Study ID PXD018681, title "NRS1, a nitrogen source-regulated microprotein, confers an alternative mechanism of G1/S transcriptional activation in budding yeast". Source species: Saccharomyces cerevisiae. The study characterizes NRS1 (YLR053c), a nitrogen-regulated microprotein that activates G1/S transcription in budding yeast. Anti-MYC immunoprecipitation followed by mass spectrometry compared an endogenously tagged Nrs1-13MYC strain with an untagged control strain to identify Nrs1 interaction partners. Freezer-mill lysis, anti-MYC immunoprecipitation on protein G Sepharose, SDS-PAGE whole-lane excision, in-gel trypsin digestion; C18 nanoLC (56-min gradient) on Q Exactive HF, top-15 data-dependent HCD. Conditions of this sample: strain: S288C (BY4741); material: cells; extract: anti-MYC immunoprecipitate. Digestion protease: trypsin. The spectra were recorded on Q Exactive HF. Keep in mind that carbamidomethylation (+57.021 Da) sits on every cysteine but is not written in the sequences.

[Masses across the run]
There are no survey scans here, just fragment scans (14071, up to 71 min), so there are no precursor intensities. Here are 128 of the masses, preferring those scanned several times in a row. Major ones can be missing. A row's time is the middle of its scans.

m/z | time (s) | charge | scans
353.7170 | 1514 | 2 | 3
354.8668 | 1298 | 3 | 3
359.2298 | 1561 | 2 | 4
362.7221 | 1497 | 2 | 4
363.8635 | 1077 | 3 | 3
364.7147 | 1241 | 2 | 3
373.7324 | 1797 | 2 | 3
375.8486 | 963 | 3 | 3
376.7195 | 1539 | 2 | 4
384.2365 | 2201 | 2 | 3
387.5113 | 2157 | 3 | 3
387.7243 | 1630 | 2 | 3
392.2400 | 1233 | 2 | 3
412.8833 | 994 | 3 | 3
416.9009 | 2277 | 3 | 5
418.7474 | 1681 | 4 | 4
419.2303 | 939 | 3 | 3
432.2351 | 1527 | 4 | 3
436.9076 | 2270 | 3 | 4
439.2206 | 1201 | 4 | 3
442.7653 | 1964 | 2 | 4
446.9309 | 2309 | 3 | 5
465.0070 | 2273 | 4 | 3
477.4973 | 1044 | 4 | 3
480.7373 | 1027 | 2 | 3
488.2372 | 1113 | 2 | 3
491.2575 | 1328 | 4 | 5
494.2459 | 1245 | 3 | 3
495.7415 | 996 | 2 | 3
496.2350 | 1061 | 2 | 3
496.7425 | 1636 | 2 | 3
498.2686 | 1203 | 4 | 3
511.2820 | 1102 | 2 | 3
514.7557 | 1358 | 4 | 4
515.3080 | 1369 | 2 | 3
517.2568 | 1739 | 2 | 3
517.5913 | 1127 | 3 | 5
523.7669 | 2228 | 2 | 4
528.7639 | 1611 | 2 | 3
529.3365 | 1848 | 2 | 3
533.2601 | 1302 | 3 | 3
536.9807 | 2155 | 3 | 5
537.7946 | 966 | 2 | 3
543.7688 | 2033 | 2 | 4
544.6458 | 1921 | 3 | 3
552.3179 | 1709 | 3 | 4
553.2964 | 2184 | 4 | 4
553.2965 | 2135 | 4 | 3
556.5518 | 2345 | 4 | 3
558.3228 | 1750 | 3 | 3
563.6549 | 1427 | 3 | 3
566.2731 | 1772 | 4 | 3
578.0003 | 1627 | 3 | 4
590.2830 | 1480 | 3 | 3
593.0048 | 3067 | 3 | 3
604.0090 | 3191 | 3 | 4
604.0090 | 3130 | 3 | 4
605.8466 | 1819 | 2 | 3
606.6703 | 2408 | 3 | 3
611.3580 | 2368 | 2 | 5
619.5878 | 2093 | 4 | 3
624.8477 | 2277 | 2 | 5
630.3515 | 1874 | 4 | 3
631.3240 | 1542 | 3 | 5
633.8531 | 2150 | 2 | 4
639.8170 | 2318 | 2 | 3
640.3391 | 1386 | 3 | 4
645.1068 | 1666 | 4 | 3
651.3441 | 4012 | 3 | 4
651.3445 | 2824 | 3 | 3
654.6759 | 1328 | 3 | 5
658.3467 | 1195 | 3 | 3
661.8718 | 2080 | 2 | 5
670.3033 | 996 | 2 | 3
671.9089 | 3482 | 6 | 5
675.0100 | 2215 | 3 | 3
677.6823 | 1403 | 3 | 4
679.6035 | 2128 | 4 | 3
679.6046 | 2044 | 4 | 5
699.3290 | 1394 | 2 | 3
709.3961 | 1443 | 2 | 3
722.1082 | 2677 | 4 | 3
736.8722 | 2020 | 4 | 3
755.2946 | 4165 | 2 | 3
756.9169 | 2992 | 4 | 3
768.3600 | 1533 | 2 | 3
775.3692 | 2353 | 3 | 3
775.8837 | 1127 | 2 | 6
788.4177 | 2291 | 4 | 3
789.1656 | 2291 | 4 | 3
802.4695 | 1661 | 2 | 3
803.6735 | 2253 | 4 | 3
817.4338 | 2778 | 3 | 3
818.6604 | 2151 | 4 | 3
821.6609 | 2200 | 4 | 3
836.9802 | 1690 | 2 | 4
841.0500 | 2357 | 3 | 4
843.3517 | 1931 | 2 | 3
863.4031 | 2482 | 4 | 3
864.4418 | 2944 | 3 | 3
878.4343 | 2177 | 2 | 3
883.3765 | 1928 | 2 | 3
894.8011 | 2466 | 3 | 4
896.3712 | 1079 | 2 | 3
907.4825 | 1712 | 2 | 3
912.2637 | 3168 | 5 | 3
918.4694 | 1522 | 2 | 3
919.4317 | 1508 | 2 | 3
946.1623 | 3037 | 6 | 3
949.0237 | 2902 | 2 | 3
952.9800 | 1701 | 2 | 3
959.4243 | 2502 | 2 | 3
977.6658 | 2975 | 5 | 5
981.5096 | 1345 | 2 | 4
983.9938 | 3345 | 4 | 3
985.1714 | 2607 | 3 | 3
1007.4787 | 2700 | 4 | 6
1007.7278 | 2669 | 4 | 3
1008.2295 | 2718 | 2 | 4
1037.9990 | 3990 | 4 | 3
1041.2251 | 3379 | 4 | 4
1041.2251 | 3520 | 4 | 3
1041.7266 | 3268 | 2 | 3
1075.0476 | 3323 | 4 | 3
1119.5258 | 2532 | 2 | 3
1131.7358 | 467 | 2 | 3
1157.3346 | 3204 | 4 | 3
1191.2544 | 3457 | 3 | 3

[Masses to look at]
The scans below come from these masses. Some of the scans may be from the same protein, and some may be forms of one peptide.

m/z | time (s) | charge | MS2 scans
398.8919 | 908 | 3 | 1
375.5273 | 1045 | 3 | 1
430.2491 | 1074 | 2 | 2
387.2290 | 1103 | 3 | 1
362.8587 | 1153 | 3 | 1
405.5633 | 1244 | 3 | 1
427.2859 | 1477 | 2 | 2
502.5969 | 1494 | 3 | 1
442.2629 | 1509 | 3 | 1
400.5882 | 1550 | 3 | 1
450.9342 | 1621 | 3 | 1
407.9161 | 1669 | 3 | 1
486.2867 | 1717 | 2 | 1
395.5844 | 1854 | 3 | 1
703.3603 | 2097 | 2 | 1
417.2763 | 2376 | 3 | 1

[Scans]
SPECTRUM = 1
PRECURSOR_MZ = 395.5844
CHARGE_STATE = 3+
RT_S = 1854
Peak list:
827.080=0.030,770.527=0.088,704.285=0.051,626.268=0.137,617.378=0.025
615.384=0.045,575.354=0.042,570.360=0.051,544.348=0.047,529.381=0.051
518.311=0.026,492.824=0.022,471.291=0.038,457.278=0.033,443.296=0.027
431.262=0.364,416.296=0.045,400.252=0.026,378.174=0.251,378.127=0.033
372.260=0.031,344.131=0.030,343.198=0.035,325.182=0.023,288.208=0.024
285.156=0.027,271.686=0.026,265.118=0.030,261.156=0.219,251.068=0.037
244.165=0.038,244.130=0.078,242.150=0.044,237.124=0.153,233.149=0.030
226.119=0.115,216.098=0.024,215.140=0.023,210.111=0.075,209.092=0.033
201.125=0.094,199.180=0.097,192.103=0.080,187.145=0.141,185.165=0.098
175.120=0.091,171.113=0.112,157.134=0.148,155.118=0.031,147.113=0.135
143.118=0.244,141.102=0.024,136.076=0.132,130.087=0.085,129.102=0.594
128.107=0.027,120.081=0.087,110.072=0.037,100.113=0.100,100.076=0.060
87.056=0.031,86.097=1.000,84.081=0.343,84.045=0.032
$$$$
ID: AVKTGIAIGLNK
How sure: secure, 99%
Protein: Large ribosomal subunit protein eL36B (RPL36B, O14455)
Fragment assignments: 147.113 (y(1)) | 261.156 (y(2)) | 431.262 (y(4)) | 544.348 (y(5)) | 615.384 (y(6)) | 171.113 (b(2)) | 400.252 (b(4)) | 457.278 (b(5)) | 570.360 (b(6)) | 129.102 (y(1)-H2O) | 130.087 (y(1)-NH3) | 244.130 (y(2)-NH3) | 141.102 (b(3)-H2O^2+) | 143.118 (a(2)) | 372.260 (a(4)) | 242.150 (int GIA) | 285.156 (int GLN) | 343.198 (int TGIA) | 84.081 (immonium K-NH3) | 86.097 (immonium L/I) | 87.056 (immonium N)

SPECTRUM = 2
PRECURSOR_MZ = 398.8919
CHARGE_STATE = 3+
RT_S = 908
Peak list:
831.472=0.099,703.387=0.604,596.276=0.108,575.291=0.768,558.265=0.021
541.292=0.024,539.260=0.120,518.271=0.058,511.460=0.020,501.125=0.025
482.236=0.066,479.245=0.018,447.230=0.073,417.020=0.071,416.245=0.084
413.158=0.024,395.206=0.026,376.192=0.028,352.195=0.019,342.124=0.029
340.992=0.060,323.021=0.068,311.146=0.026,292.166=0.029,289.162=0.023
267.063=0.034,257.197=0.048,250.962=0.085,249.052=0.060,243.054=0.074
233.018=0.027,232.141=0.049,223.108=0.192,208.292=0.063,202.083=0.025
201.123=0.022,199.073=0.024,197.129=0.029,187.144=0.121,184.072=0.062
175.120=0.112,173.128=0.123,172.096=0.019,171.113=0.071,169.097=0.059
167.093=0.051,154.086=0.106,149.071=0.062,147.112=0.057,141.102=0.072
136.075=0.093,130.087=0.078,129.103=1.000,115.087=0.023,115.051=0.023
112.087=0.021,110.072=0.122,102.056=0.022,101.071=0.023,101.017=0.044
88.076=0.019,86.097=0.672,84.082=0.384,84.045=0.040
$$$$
ID: ISYKKGAASNR
How sure: secure, 99%
Protein: Large ribosomal subunit protein eL36B (RPL36B, O14455) (or a close relative)
Fragment assignments: 175.120 (y(1)) | 289.162 (y(2)) | 376.192 (y(3)) | 447.230 (y(4)) | 518.271 (y(5)) | 575.291 (y(6)) | 703.387 (y(7)) | 352.195 (y(7)^2+) | 831.472 (y(8)) | 416.245 (y(8)^2+) | 541.292 (y(10)^2+) | 201.123 (b(2)) | 558.265 (y(6)-NH3) | 173.128 (a(2)) | 184.072 (int SN-H2O) | 202.083 (int SN) | 257.197 (int KK) | 292.166 (int YK) | 84.082 (immonium K-NH3) | 86.097 (immonium L/I) | 112.087 (immonium R-NH3) | 136.075 (immonium Y)

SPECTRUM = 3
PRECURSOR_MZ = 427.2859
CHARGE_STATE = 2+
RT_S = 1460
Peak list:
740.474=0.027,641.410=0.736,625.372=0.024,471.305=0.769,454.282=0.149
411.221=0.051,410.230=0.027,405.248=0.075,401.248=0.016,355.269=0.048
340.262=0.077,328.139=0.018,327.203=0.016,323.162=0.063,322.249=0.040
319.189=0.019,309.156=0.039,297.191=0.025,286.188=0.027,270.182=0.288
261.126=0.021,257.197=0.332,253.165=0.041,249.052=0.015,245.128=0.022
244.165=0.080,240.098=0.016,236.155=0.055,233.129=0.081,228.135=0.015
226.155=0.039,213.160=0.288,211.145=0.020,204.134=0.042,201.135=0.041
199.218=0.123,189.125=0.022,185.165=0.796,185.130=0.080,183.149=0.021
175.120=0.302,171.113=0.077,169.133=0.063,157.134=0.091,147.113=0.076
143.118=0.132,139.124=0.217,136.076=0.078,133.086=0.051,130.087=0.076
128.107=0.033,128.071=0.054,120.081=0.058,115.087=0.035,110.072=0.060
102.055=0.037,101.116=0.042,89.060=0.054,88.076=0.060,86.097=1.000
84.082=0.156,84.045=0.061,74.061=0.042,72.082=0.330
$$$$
ID: LVGIPAKR
How sure: probable, 95%
Protein: Import motor subunit, mitochondrial (SSC1, P0CS90)
Fragment assignments: 175.120 (y(1)) | 471.305 (y(4)) | 236.155 (y(4)^2+) | 641.410 (y(6)) | 740.474 (y(7)) | 213.160 (b(2)) | 270.182 (b(3)) | 286.188 (y(2)-NH3) | 454.282 (y(4)-NH3) | 185.165 (a(2)) | 143.118 (int GI-CO) | 171.113 (int GI) | 183.149 (int IP-CO) | 211.145 (int IP) | 297.191 (int PAK) | 72.082 (immonium V) | 84.082 (immonium K-NH3) | 86.097 (immonium L/I)

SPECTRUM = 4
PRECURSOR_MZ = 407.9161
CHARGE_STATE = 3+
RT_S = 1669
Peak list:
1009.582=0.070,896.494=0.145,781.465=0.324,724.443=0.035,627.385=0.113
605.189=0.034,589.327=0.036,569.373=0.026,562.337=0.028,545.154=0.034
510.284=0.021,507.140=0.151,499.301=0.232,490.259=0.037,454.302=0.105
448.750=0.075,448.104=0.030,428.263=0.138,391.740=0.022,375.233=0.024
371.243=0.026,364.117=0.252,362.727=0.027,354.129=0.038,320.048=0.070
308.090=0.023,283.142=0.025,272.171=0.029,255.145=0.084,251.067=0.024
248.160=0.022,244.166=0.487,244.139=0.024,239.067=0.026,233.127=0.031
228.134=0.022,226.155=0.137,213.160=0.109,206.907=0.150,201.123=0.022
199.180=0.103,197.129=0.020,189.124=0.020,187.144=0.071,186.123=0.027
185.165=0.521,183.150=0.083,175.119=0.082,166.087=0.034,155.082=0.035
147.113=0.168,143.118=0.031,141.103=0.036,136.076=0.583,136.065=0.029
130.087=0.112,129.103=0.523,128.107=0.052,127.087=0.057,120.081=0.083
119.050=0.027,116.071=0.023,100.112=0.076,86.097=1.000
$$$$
ID: VLIDGPKAGVPR
How sure: secure, 99%
Protein: Large ribosomal subunit protein eL14A (RPL14A, P36105) (or a close relative)
Fragment assignments: 175.119 (y(1)) | 272.171 (y(2)) | 371.243 (y(3)) | 186.123 (y(3)^2+) | 428.263 (y(4)) | 499.301 (y(5)) | 627.385 (y(6)) | 724.443 (y(7)) | 362.727 (y(7)^2+) | 781.465 (y(8)) | 896.494 (y(9)) | 448.750 (y(9)^2+) | 1009.582 (y(10)) | 213.160 (b(2)) | 255.145 (y(2)-NH3) | 185.165 (a(2)) | 127.087 (int GP-CO) | 155.082 (int GP) | 197.129 (int VP) | 226.155 (int PK) | 228.134 (int AGV) | 86.097 (immonium L/I)

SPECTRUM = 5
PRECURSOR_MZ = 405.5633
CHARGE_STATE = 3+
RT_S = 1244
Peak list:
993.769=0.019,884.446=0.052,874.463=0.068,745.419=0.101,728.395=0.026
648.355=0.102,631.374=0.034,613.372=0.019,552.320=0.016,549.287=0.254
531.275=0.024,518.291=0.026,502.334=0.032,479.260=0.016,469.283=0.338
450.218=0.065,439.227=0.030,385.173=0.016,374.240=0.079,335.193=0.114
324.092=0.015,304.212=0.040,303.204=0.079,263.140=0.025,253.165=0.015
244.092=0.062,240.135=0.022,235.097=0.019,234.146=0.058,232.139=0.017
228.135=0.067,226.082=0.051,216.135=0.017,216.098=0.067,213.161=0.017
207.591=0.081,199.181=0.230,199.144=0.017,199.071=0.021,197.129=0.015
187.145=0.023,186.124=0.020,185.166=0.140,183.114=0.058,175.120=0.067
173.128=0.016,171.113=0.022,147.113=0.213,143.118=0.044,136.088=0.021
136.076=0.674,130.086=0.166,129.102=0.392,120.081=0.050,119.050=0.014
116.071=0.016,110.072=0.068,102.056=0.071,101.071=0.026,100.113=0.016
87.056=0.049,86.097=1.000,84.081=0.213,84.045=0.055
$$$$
ID: LLNENEKAGVK
How sure: secure, 98%
Protein: Adenosine kinase (ADO1, P47143)
Fragment assignments: 147.113 (y(1)) | 303.204 (y(3)) | 374.240 (y(4)) | 502.334 (y(5)) | 631.374 (y(6)) | 745.419 (y(7)) | 874.463 (y(8)) | 129.102 (y(1)-H2O) | 130.086 (y(1)-NH3) | 613.372 (y(6)-H2O) | 728.395 (y(7)-NH3) | 199.181 (a(2)) | 228.135 (int AGV) | 84.045 (immonium E-H2O) | 84.081 (immonium K-NH3) | 86.097 (immonium L/I) | 87.056 (immonium N) | 102.056 (immonium E)

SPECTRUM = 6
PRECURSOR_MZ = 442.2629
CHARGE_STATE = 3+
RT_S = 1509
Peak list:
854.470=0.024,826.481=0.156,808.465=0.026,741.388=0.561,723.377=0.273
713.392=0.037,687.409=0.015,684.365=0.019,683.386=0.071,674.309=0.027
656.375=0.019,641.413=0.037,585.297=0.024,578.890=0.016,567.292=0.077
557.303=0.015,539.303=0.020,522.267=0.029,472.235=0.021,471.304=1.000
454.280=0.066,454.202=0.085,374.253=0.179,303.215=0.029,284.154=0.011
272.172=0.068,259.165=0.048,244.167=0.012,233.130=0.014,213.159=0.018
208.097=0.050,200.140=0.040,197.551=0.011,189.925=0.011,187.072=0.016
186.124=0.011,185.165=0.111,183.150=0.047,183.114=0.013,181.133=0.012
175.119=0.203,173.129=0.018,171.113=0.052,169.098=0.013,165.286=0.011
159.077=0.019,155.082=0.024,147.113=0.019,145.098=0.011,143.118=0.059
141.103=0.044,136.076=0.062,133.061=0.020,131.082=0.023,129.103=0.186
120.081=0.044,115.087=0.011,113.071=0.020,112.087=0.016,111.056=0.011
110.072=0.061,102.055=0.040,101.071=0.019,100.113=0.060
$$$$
Against scan 3, the neutral mass is about 471.21 Da heavier. Recurring here: that scan's y(1), y(4) and y(6). Moved by the same mass: that scan's b(2) to 684.365 (b(6) here), b(3) to 741.388 (b(7) here).
ID: EGERLVGIPAKR
How sure: secure, 99%
Protein: Import motor subunit, mitochondrial (SSC1, P0CS90)
Fragment assignments: 175.119 (y(1)) | 303.215 (y(2)) | 374.253 (y(3)) | 471.304 (y(4)) | 641.413 (y(6)) | 187.072 (b(2)) | 585.297 (b(5)) | 684.365 (b(6)) | 741.388 (b(7)) | 854.470 (b(8)) | 454.280 (y(4)-NH3) | 454.202 (b(4)-H2O) | 567.292 (b(5)-H2O) | 723.377 (b(7)-H2O) | 102.055 (a(1)) | 159.077 (a(2)) | 557.303 (a(5)) | 656.375 (a(6)) | 713.392 (a(7)) | 826.481 (a(8)) | 141.103 (int PA-CO) | 143.118 (int GI-CO) | 169.098 (int PA) | 171.113 (int GI) | 185.165 (int LV-CO) | 200.140 (int AK) | 213.159 (int LV) | 112.087 (immonium R-NH3)

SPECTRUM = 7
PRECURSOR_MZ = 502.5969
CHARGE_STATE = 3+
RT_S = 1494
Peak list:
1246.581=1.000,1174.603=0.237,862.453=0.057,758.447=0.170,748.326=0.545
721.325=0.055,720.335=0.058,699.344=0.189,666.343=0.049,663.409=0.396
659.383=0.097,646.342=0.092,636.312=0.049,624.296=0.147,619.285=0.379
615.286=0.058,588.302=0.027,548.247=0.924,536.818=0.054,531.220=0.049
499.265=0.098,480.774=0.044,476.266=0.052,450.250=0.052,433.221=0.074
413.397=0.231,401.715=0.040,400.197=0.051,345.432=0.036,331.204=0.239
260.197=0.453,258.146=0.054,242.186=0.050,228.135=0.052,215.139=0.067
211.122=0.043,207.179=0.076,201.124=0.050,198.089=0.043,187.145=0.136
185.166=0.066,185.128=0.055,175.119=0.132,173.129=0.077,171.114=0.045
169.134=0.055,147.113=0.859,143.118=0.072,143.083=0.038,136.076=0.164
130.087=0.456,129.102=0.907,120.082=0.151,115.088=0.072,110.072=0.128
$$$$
ID: RFEDAEVQRDIK
How sure: secure, 99%
Protein: Import motor subunit, mitochondrial (SSC1, P0CS90)
Fragment assignments: 147.113 (y(1)) | 260.197 (y(2)) | 659.383 (y(5)) | 758.447 (y(6)) | 433.221 (b(3)) | 548.247 (b(4)) | 619.285 (b(5)) | 748.326 (b(6)) | 1246.581 (b(10)) | 129.102 (y(1)-H2O) | 130.087 (y(1)-NH3) | 242.186 (y(2)-H2O) | 531.220 (b(4)-NH3) | 615.286 (b(10)-NH3^2+) | 720.335 (a(6)) | 228.135 (int VQ) | 499.265 (int VQRD) | 120.082 (immonium F)

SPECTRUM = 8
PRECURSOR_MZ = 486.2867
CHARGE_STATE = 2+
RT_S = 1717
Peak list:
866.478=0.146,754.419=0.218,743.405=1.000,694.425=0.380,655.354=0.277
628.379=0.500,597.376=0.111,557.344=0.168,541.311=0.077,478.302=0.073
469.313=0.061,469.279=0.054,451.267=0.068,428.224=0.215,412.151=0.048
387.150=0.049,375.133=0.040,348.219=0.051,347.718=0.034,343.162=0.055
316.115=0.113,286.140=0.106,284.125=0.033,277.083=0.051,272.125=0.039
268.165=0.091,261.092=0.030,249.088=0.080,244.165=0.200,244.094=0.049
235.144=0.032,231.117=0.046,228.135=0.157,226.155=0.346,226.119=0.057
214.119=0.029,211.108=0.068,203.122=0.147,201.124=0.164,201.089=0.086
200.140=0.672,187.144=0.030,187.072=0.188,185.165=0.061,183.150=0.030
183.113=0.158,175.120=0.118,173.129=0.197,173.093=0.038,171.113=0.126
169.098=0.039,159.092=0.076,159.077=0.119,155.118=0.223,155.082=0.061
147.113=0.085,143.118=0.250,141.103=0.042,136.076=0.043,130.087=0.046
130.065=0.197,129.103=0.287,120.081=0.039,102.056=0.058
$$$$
ID: unassigned

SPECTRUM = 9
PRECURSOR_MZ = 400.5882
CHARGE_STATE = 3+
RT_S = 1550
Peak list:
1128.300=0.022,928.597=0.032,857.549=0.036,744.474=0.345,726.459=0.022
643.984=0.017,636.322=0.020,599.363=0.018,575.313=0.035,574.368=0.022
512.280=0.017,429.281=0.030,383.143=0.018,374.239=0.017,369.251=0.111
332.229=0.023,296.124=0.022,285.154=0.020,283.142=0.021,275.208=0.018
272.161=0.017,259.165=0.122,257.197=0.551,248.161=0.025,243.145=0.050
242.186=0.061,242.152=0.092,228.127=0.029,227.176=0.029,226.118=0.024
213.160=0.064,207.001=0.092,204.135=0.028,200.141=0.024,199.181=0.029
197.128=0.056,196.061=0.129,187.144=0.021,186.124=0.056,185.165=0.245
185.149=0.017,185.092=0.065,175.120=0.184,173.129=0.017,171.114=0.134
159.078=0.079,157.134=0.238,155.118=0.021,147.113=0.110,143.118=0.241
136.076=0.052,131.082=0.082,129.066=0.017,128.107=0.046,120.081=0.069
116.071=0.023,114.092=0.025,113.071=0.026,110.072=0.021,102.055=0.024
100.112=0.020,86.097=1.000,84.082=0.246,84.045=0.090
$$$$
ID: TGIAIGLNKGKK
How sure: secure, 99%
Protein: Large ribosomal subunit protein eL36B (RPL36B, O14455) (or a close relative)
Fragment assignments: 147.113 (y(1)) | 275.208 (y(2)) | 332.229 (y(3)) | 574.368 (y(5)) | 744.474 (y(7)) | 857.549 (y(8)) | 429.281 (y(8)^2+) | 928.597 (y(9)) | 159.078 (b(2)) | 272.161 (b(3)) | 257.197 (y(2)-H2O) | 131.082 (a(2)) | 242.152 (int GIA) | 285.154 (int GLN) | 84.082 (immonium K-NH3) | 86.097 (immonium L/I)

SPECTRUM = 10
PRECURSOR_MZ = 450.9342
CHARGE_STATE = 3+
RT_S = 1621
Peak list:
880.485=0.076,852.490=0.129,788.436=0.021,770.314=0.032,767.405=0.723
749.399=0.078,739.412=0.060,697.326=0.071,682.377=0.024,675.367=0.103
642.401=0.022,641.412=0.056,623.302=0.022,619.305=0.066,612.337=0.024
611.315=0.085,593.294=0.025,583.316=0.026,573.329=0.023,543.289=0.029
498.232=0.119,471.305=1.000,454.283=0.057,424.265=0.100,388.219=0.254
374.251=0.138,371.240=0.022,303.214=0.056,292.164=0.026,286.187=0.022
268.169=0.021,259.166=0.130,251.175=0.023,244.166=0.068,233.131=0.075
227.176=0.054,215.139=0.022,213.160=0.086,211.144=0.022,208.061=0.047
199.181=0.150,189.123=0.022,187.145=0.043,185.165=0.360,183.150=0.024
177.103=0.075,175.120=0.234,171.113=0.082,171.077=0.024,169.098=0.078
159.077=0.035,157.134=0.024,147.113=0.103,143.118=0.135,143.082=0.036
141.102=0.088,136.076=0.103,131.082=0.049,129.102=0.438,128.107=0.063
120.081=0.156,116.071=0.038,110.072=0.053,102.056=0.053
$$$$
Relative to scan 6, the neutral mass is about 26.01 Da heavier. Shared peaks include that scan's y(1), y(2), y(3), y(4) and y(6). Moved by the same mass: that scan's b(5) to 611.315, b(7) to 767.405, b(8) to 880.485.
ID: [+26.0157]-EGERLVGIPAKR
How sure: favoured, 65%
Close rivals: something unlisted [outside chance, 35%]
Protein: Import motor subunit, mitochondrial (SSC1, P0CS90), if the peptide is right
Fragment assignments: 175.120 (y(1)) | 303.214 (y(2)) | 374.251 (y(3)) | 471.305 (y(4)) | 641.412 (y(6)) | 498.232 (b(4)) | 611.315 (b(5)) | 767.405 (b(7)) | 880.485 (b(8)) | 286.187 (y(2)-NH3) | 749.399 (b(7)-H2O) | 739.412 (a(7)) | 852.490 (a(8)) | 141.102 (int PA-CO) | 143.118 (int GI-CO) | 169.098 (int PA) | 171.113 (int GI) | 183.150 (int IP-CO) | 185.165 (int LV-CO) | 211.144 (int IP) | 213.160 (int LV) | 102.056 (immonium E)

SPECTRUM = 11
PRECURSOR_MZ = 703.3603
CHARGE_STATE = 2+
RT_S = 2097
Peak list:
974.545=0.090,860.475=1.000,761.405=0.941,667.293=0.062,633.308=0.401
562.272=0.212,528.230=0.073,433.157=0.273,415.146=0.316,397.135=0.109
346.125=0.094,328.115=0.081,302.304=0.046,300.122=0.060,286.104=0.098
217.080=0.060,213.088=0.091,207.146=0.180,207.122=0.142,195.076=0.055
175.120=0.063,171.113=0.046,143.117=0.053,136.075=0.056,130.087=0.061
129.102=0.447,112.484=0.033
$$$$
ID: [+42.0106]-STDSIVKASNWR
How sure: secure, 99%
Protein: Large ribosomal subunit protein eL14A (RPL14A, P36105) (or a close relative)
Fragment assignments: 175.120 (y(1)) | 562.272 (y(4)) | 633.308 (y(5)) | 761.405 (y(6)) | 860.475 (y(7)) | 346.125 (b(3)) | 433.157 (b(4)) | 213.088 (b(2)-H2O) | 328.115 (b(3)-H2O) | 415.146 (b(4)-H2O) | 528.230 (b(5)-H2O) | 217.080 (int TD)

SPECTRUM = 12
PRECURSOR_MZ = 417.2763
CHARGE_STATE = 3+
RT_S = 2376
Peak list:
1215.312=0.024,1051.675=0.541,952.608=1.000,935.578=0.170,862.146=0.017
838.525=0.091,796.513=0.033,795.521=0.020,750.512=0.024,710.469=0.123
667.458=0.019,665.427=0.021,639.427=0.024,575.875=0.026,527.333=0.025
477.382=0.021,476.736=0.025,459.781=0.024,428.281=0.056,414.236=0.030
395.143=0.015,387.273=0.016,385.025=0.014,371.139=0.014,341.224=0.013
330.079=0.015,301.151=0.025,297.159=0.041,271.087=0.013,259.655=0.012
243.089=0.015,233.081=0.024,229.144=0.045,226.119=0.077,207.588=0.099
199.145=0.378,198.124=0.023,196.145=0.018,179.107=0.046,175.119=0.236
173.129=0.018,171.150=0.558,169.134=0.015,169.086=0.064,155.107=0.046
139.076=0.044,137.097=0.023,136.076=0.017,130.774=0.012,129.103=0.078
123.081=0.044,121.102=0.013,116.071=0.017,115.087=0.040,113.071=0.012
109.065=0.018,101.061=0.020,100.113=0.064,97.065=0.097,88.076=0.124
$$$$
ID: VVVPQALRVLR
How sure: secure, 99%
Protein: Large ribosomal subunit protein uL13B (RPL16B, P26785) (or a close relative)
Fragment assignments: 175.119 (y(1)) | 387.273 (y(3)) | 428.281 (y(7)^2+) | 952.608 (y(8)) | 1051.675 (y(9)) | 575.875 (y(10)^2+) | 199.145 (b(2)) | 639.427 (y(5)-NH3) | 710.469 (y(6)-NH3) | 838.525 (y(7)-NH3) | 935.578 (y(8)-NH3) | 171.150 (a(2)) | 198.124 (int PQ-CO) | 226.119 (int PQ) | 297.159 (int PQA)

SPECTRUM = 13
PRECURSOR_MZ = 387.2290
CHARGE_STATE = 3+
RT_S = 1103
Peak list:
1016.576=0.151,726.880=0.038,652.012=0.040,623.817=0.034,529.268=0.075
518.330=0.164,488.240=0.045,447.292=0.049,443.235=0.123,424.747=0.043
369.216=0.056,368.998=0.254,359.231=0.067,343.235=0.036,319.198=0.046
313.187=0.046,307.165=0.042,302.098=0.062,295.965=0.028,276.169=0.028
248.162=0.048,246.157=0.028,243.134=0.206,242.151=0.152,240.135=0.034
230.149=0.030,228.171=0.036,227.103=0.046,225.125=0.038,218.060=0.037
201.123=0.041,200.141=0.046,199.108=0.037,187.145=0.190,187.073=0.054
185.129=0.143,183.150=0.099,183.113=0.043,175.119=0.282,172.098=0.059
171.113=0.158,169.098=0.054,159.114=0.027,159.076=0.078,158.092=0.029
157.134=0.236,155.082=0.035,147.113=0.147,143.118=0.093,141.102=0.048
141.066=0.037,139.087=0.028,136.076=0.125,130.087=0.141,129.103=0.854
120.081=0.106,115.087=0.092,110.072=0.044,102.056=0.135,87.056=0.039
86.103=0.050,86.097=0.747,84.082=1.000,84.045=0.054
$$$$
ID: KVGEDIAKATK
How sure: secure, 99%
Protein: Large ribosomal subunit protein uL11A (RPL12A, P0CX53)
Fragment assignments: 147.113 (y(1)) | 248.162 (y(2)) | 319.198 (y(3)) | 447.292 (y(4)) | 518.330 (y(5)) | 228.171 (b(2)) | 529.268 (b(5)) | 129.103 (y(1)-H2O) | 130.087 (y(1)-NH3) | 230.149 (y(2)-H2O) | 199.108 (b(4)-NH3^2+) | 302.098 (int GED) | 84.045 (immonium E-H2O) | 84.082 (immonium K-NH3) | 86.097 (immonium L/I) | 102.056 (immonium E)

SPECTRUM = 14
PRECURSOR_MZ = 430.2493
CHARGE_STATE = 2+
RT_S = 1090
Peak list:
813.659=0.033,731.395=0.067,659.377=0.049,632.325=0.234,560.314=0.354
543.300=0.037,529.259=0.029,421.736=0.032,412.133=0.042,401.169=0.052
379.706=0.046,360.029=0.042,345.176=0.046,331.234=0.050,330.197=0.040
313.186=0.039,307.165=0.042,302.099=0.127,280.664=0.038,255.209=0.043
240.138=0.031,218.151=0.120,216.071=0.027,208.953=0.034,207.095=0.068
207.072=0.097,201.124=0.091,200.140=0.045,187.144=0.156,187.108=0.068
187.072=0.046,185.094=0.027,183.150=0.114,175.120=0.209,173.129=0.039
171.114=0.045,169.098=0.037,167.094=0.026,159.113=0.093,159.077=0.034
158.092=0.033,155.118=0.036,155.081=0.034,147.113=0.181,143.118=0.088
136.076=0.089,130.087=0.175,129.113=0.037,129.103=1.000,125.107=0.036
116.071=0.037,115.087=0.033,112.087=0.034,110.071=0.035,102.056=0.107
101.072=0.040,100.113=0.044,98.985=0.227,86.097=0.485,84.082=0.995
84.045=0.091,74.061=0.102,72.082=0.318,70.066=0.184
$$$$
Against scan 13, the neutral mass is about 300.18 Da lighter. The peaks in common include scan 13's b(5) and y(1). Moved by the same mass: scan 13's y(5) to 218.151 (y(2) here).
ID: KVGEDIAK
How sure: secure, 98%
Protein: Large ribosomal subunit protein uL11A (RPL12A, P0CX53)
Fragment assignments: 147.113 (y(1)) | 218.151 (y(2)) | 331.234 (y(3)) | 632.325 (y(6)) | 731.395 (y(7)) | 529.259 (b(5)) | 129.103 (y(1)-H2O) | 130.087 (y(1)-NH3) | 200.140 (y(2)-H2O) | 201.124 (y(2)-NH3) | 421.736 (precursor-NH3^2+) | 302.099 (int GED) | 401.169 (int VGED) | 72.082 (immonium V) | 84.045 (immonium E-H2O) | 84.082 (immonium K-NH3) | 86.097 (immonium L/I) | 102.056 (immonium E)

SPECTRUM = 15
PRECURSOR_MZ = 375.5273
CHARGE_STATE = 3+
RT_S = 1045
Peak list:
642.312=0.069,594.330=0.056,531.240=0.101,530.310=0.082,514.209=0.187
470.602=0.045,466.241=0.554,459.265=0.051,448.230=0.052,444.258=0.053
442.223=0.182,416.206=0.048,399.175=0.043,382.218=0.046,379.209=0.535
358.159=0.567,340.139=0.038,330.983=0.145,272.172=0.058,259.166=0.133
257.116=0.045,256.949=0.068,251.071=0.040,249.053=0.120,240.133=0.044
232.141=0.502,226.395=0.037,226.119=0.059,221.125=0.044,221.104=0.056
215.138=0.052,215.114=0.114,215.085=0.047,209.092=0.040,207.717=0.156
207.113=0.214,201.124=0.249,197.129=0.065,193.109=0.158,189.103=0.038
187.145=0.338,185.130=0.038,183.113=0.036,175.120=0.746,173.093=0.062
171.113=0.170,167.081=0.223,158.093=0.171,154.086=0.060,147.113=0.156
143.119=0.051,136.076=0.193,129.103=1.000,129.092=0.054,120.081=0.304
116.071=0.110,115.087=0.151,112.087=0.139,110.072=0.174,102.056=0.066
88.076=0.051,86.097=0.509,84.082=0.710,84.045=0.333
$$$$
ID: QMRDKSFGR
How sure: secure, 99%
Protein: Large ribosomal subunit protein uL11A (RPL12A, P0CX53)
Fragment assignments: 175.120 (y(1)) | 232.141 (y(2)) | 379.209 (y(3)) | 466.241 (y(4)) | 594.330 (y(5)) | 416.206 (b(3)) | 531.240 (b(4)) | 158.093 (y(1)-NH3) | 215.114 (y(2)-NH3) | 448.230 (y(4)-H2O) | 399.175 (b(3)-NH3) | 514.209 (b(4)-NH3) | 257.116 (b(4)-H2O^2+) | 642.312 (b(5)-NH3) | 84.045 (immonium Q-NH3) | 84.082 (immonium K-NH3) | 112.087 (immonium R-NH3) | 120.081 (immonium F)

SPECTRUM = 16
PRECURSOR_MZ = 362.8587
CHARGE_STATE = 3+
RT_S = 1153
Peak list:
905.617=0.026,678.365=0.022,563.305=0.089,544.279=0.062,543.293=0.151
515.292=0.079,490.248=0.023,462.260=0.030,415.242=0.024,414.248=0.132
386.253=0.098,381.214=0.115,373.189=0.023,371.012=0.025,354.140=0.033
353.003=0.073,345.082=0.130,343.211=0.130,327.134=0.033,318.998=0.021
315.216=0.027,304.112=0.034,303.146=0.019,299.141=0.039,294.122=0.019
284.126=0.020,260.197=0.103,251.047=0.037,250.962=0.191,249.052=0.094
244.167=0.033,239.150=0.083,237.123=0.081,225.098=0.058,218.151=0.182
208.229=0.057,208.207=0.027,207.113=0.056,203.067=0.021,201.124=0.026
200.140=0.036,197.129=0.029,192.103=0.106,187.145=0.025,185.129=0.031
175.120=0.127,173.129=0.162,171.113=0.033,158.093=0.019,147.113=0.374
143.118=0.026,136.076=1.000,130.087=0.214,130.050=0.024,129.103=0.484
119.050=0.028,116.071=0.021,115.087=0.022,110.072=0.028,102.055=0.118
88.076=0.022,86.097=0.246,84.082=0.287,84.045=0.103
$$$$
ID: VRSAEYYAK
How sure: secure, 99%
Protein: Large ribosomal subunit protein uL13B (RPL16B, P26785)
Fragment assignments: 147.113 (y(1)) | 218.151 (y(2)) | 381.214 (y(3)) | 544.279 (y(4)) | 343.211 (b(3)) | 414.248 (b(4)) | 543.293 (b(5)) | 129.103 (y(1)-H2O) | 130.087 (y(1)-NH3) | 200.140 (y(2)-H2O) | 201.124 (y(2)-NH3) | 239.150 (b(2)-NH3) | 315.216 (a(3)) | 386.253 (a(4)) | 515.292 (a(5)) | 299.141 (int YY-CO) | 327.134 (int YY) | 84.045 (immonium E-H2O) | 84.082 (immonium K-NH3) | 102.055 (immonium E) | 136.076 (immonium Y)

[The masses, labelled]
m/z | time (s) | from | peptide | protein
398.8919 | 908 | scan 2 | ISYKKGAASNR | RPL36B (or a close relative)
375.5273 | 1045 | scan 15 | QMRDKSFGR | RPL12A
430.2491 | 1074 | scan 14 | KVGEDIAK | RPL12A
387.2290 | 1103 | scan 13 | KVGEDIAKATK | RPL12A
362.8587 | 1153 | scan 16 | VRSAEYYAK | RPL16B
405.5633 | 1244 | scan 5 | LLNENEKAGVK | ADO1
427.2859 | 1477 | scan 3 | LVGIPAKR | SSC1
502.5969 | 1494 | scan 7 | RFEDAEVQRDIK | SSC1
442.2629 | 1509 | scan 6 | EGERLVGIPAKR | SSC1
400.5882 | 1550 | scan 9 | TGIAIGLNKGKK | RPL36B (or a close relative)
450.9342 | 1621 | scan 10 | [+26.0157]-EGERLVGIPAKR (uncertain) | SSC1, if the peptide is right
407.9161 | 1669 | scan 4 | VLIDGPKAGVPR | RPL14A (or a close relative)
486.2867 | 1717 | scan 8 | unknown | -
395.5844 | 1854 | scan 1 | AVKTGIAIGLNK | RPL36B
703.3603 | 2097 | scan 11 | [+42.0106]-STDSIVKASNWR | RPL14A (or a close relative)
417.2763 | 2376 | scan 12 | VVVPQALRVLR | RPL16B (or a close relative)

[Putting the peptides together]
- Scans 1, 2 and 9: 3 peptides of Large ribosomal subunit protein eL36B (RPL36B, O14455). These scans cover residues 2-16 and 26-36 of its 100 residues. 2 of the peptides could also come from a close relative.
- Scans 3, 6 and 7: 3 peptides of Import motor subunit, mitochondrial (SSC1, P0CS90). These scans cover residues 73-84 and 104-115 of its 654 residues. Scan 10 may belong here too.
- Scans 4 and 11: 2 peptides of Large ribosomal subunit protein eL14A (RPL14A, P36105). These scans cover residues 2-13 and 44-55 of its 138 residues. Each could also come from a close relative.
- Scans 12 and 16: 2 peptides of Large ribosomal subunit protein uL13B (RPL16B, P26785). These scans cover residues 117-127 and 161-169 of its 198 residues. 1 of the peptides could also come from a close relative.
- Scans 13, 14 and 15: 3 peptides of Large ribosomal subunit protein uL11A (RPL12A, P0CX53). These scans cover residues 41-51 and 115-123 of its 165 residues.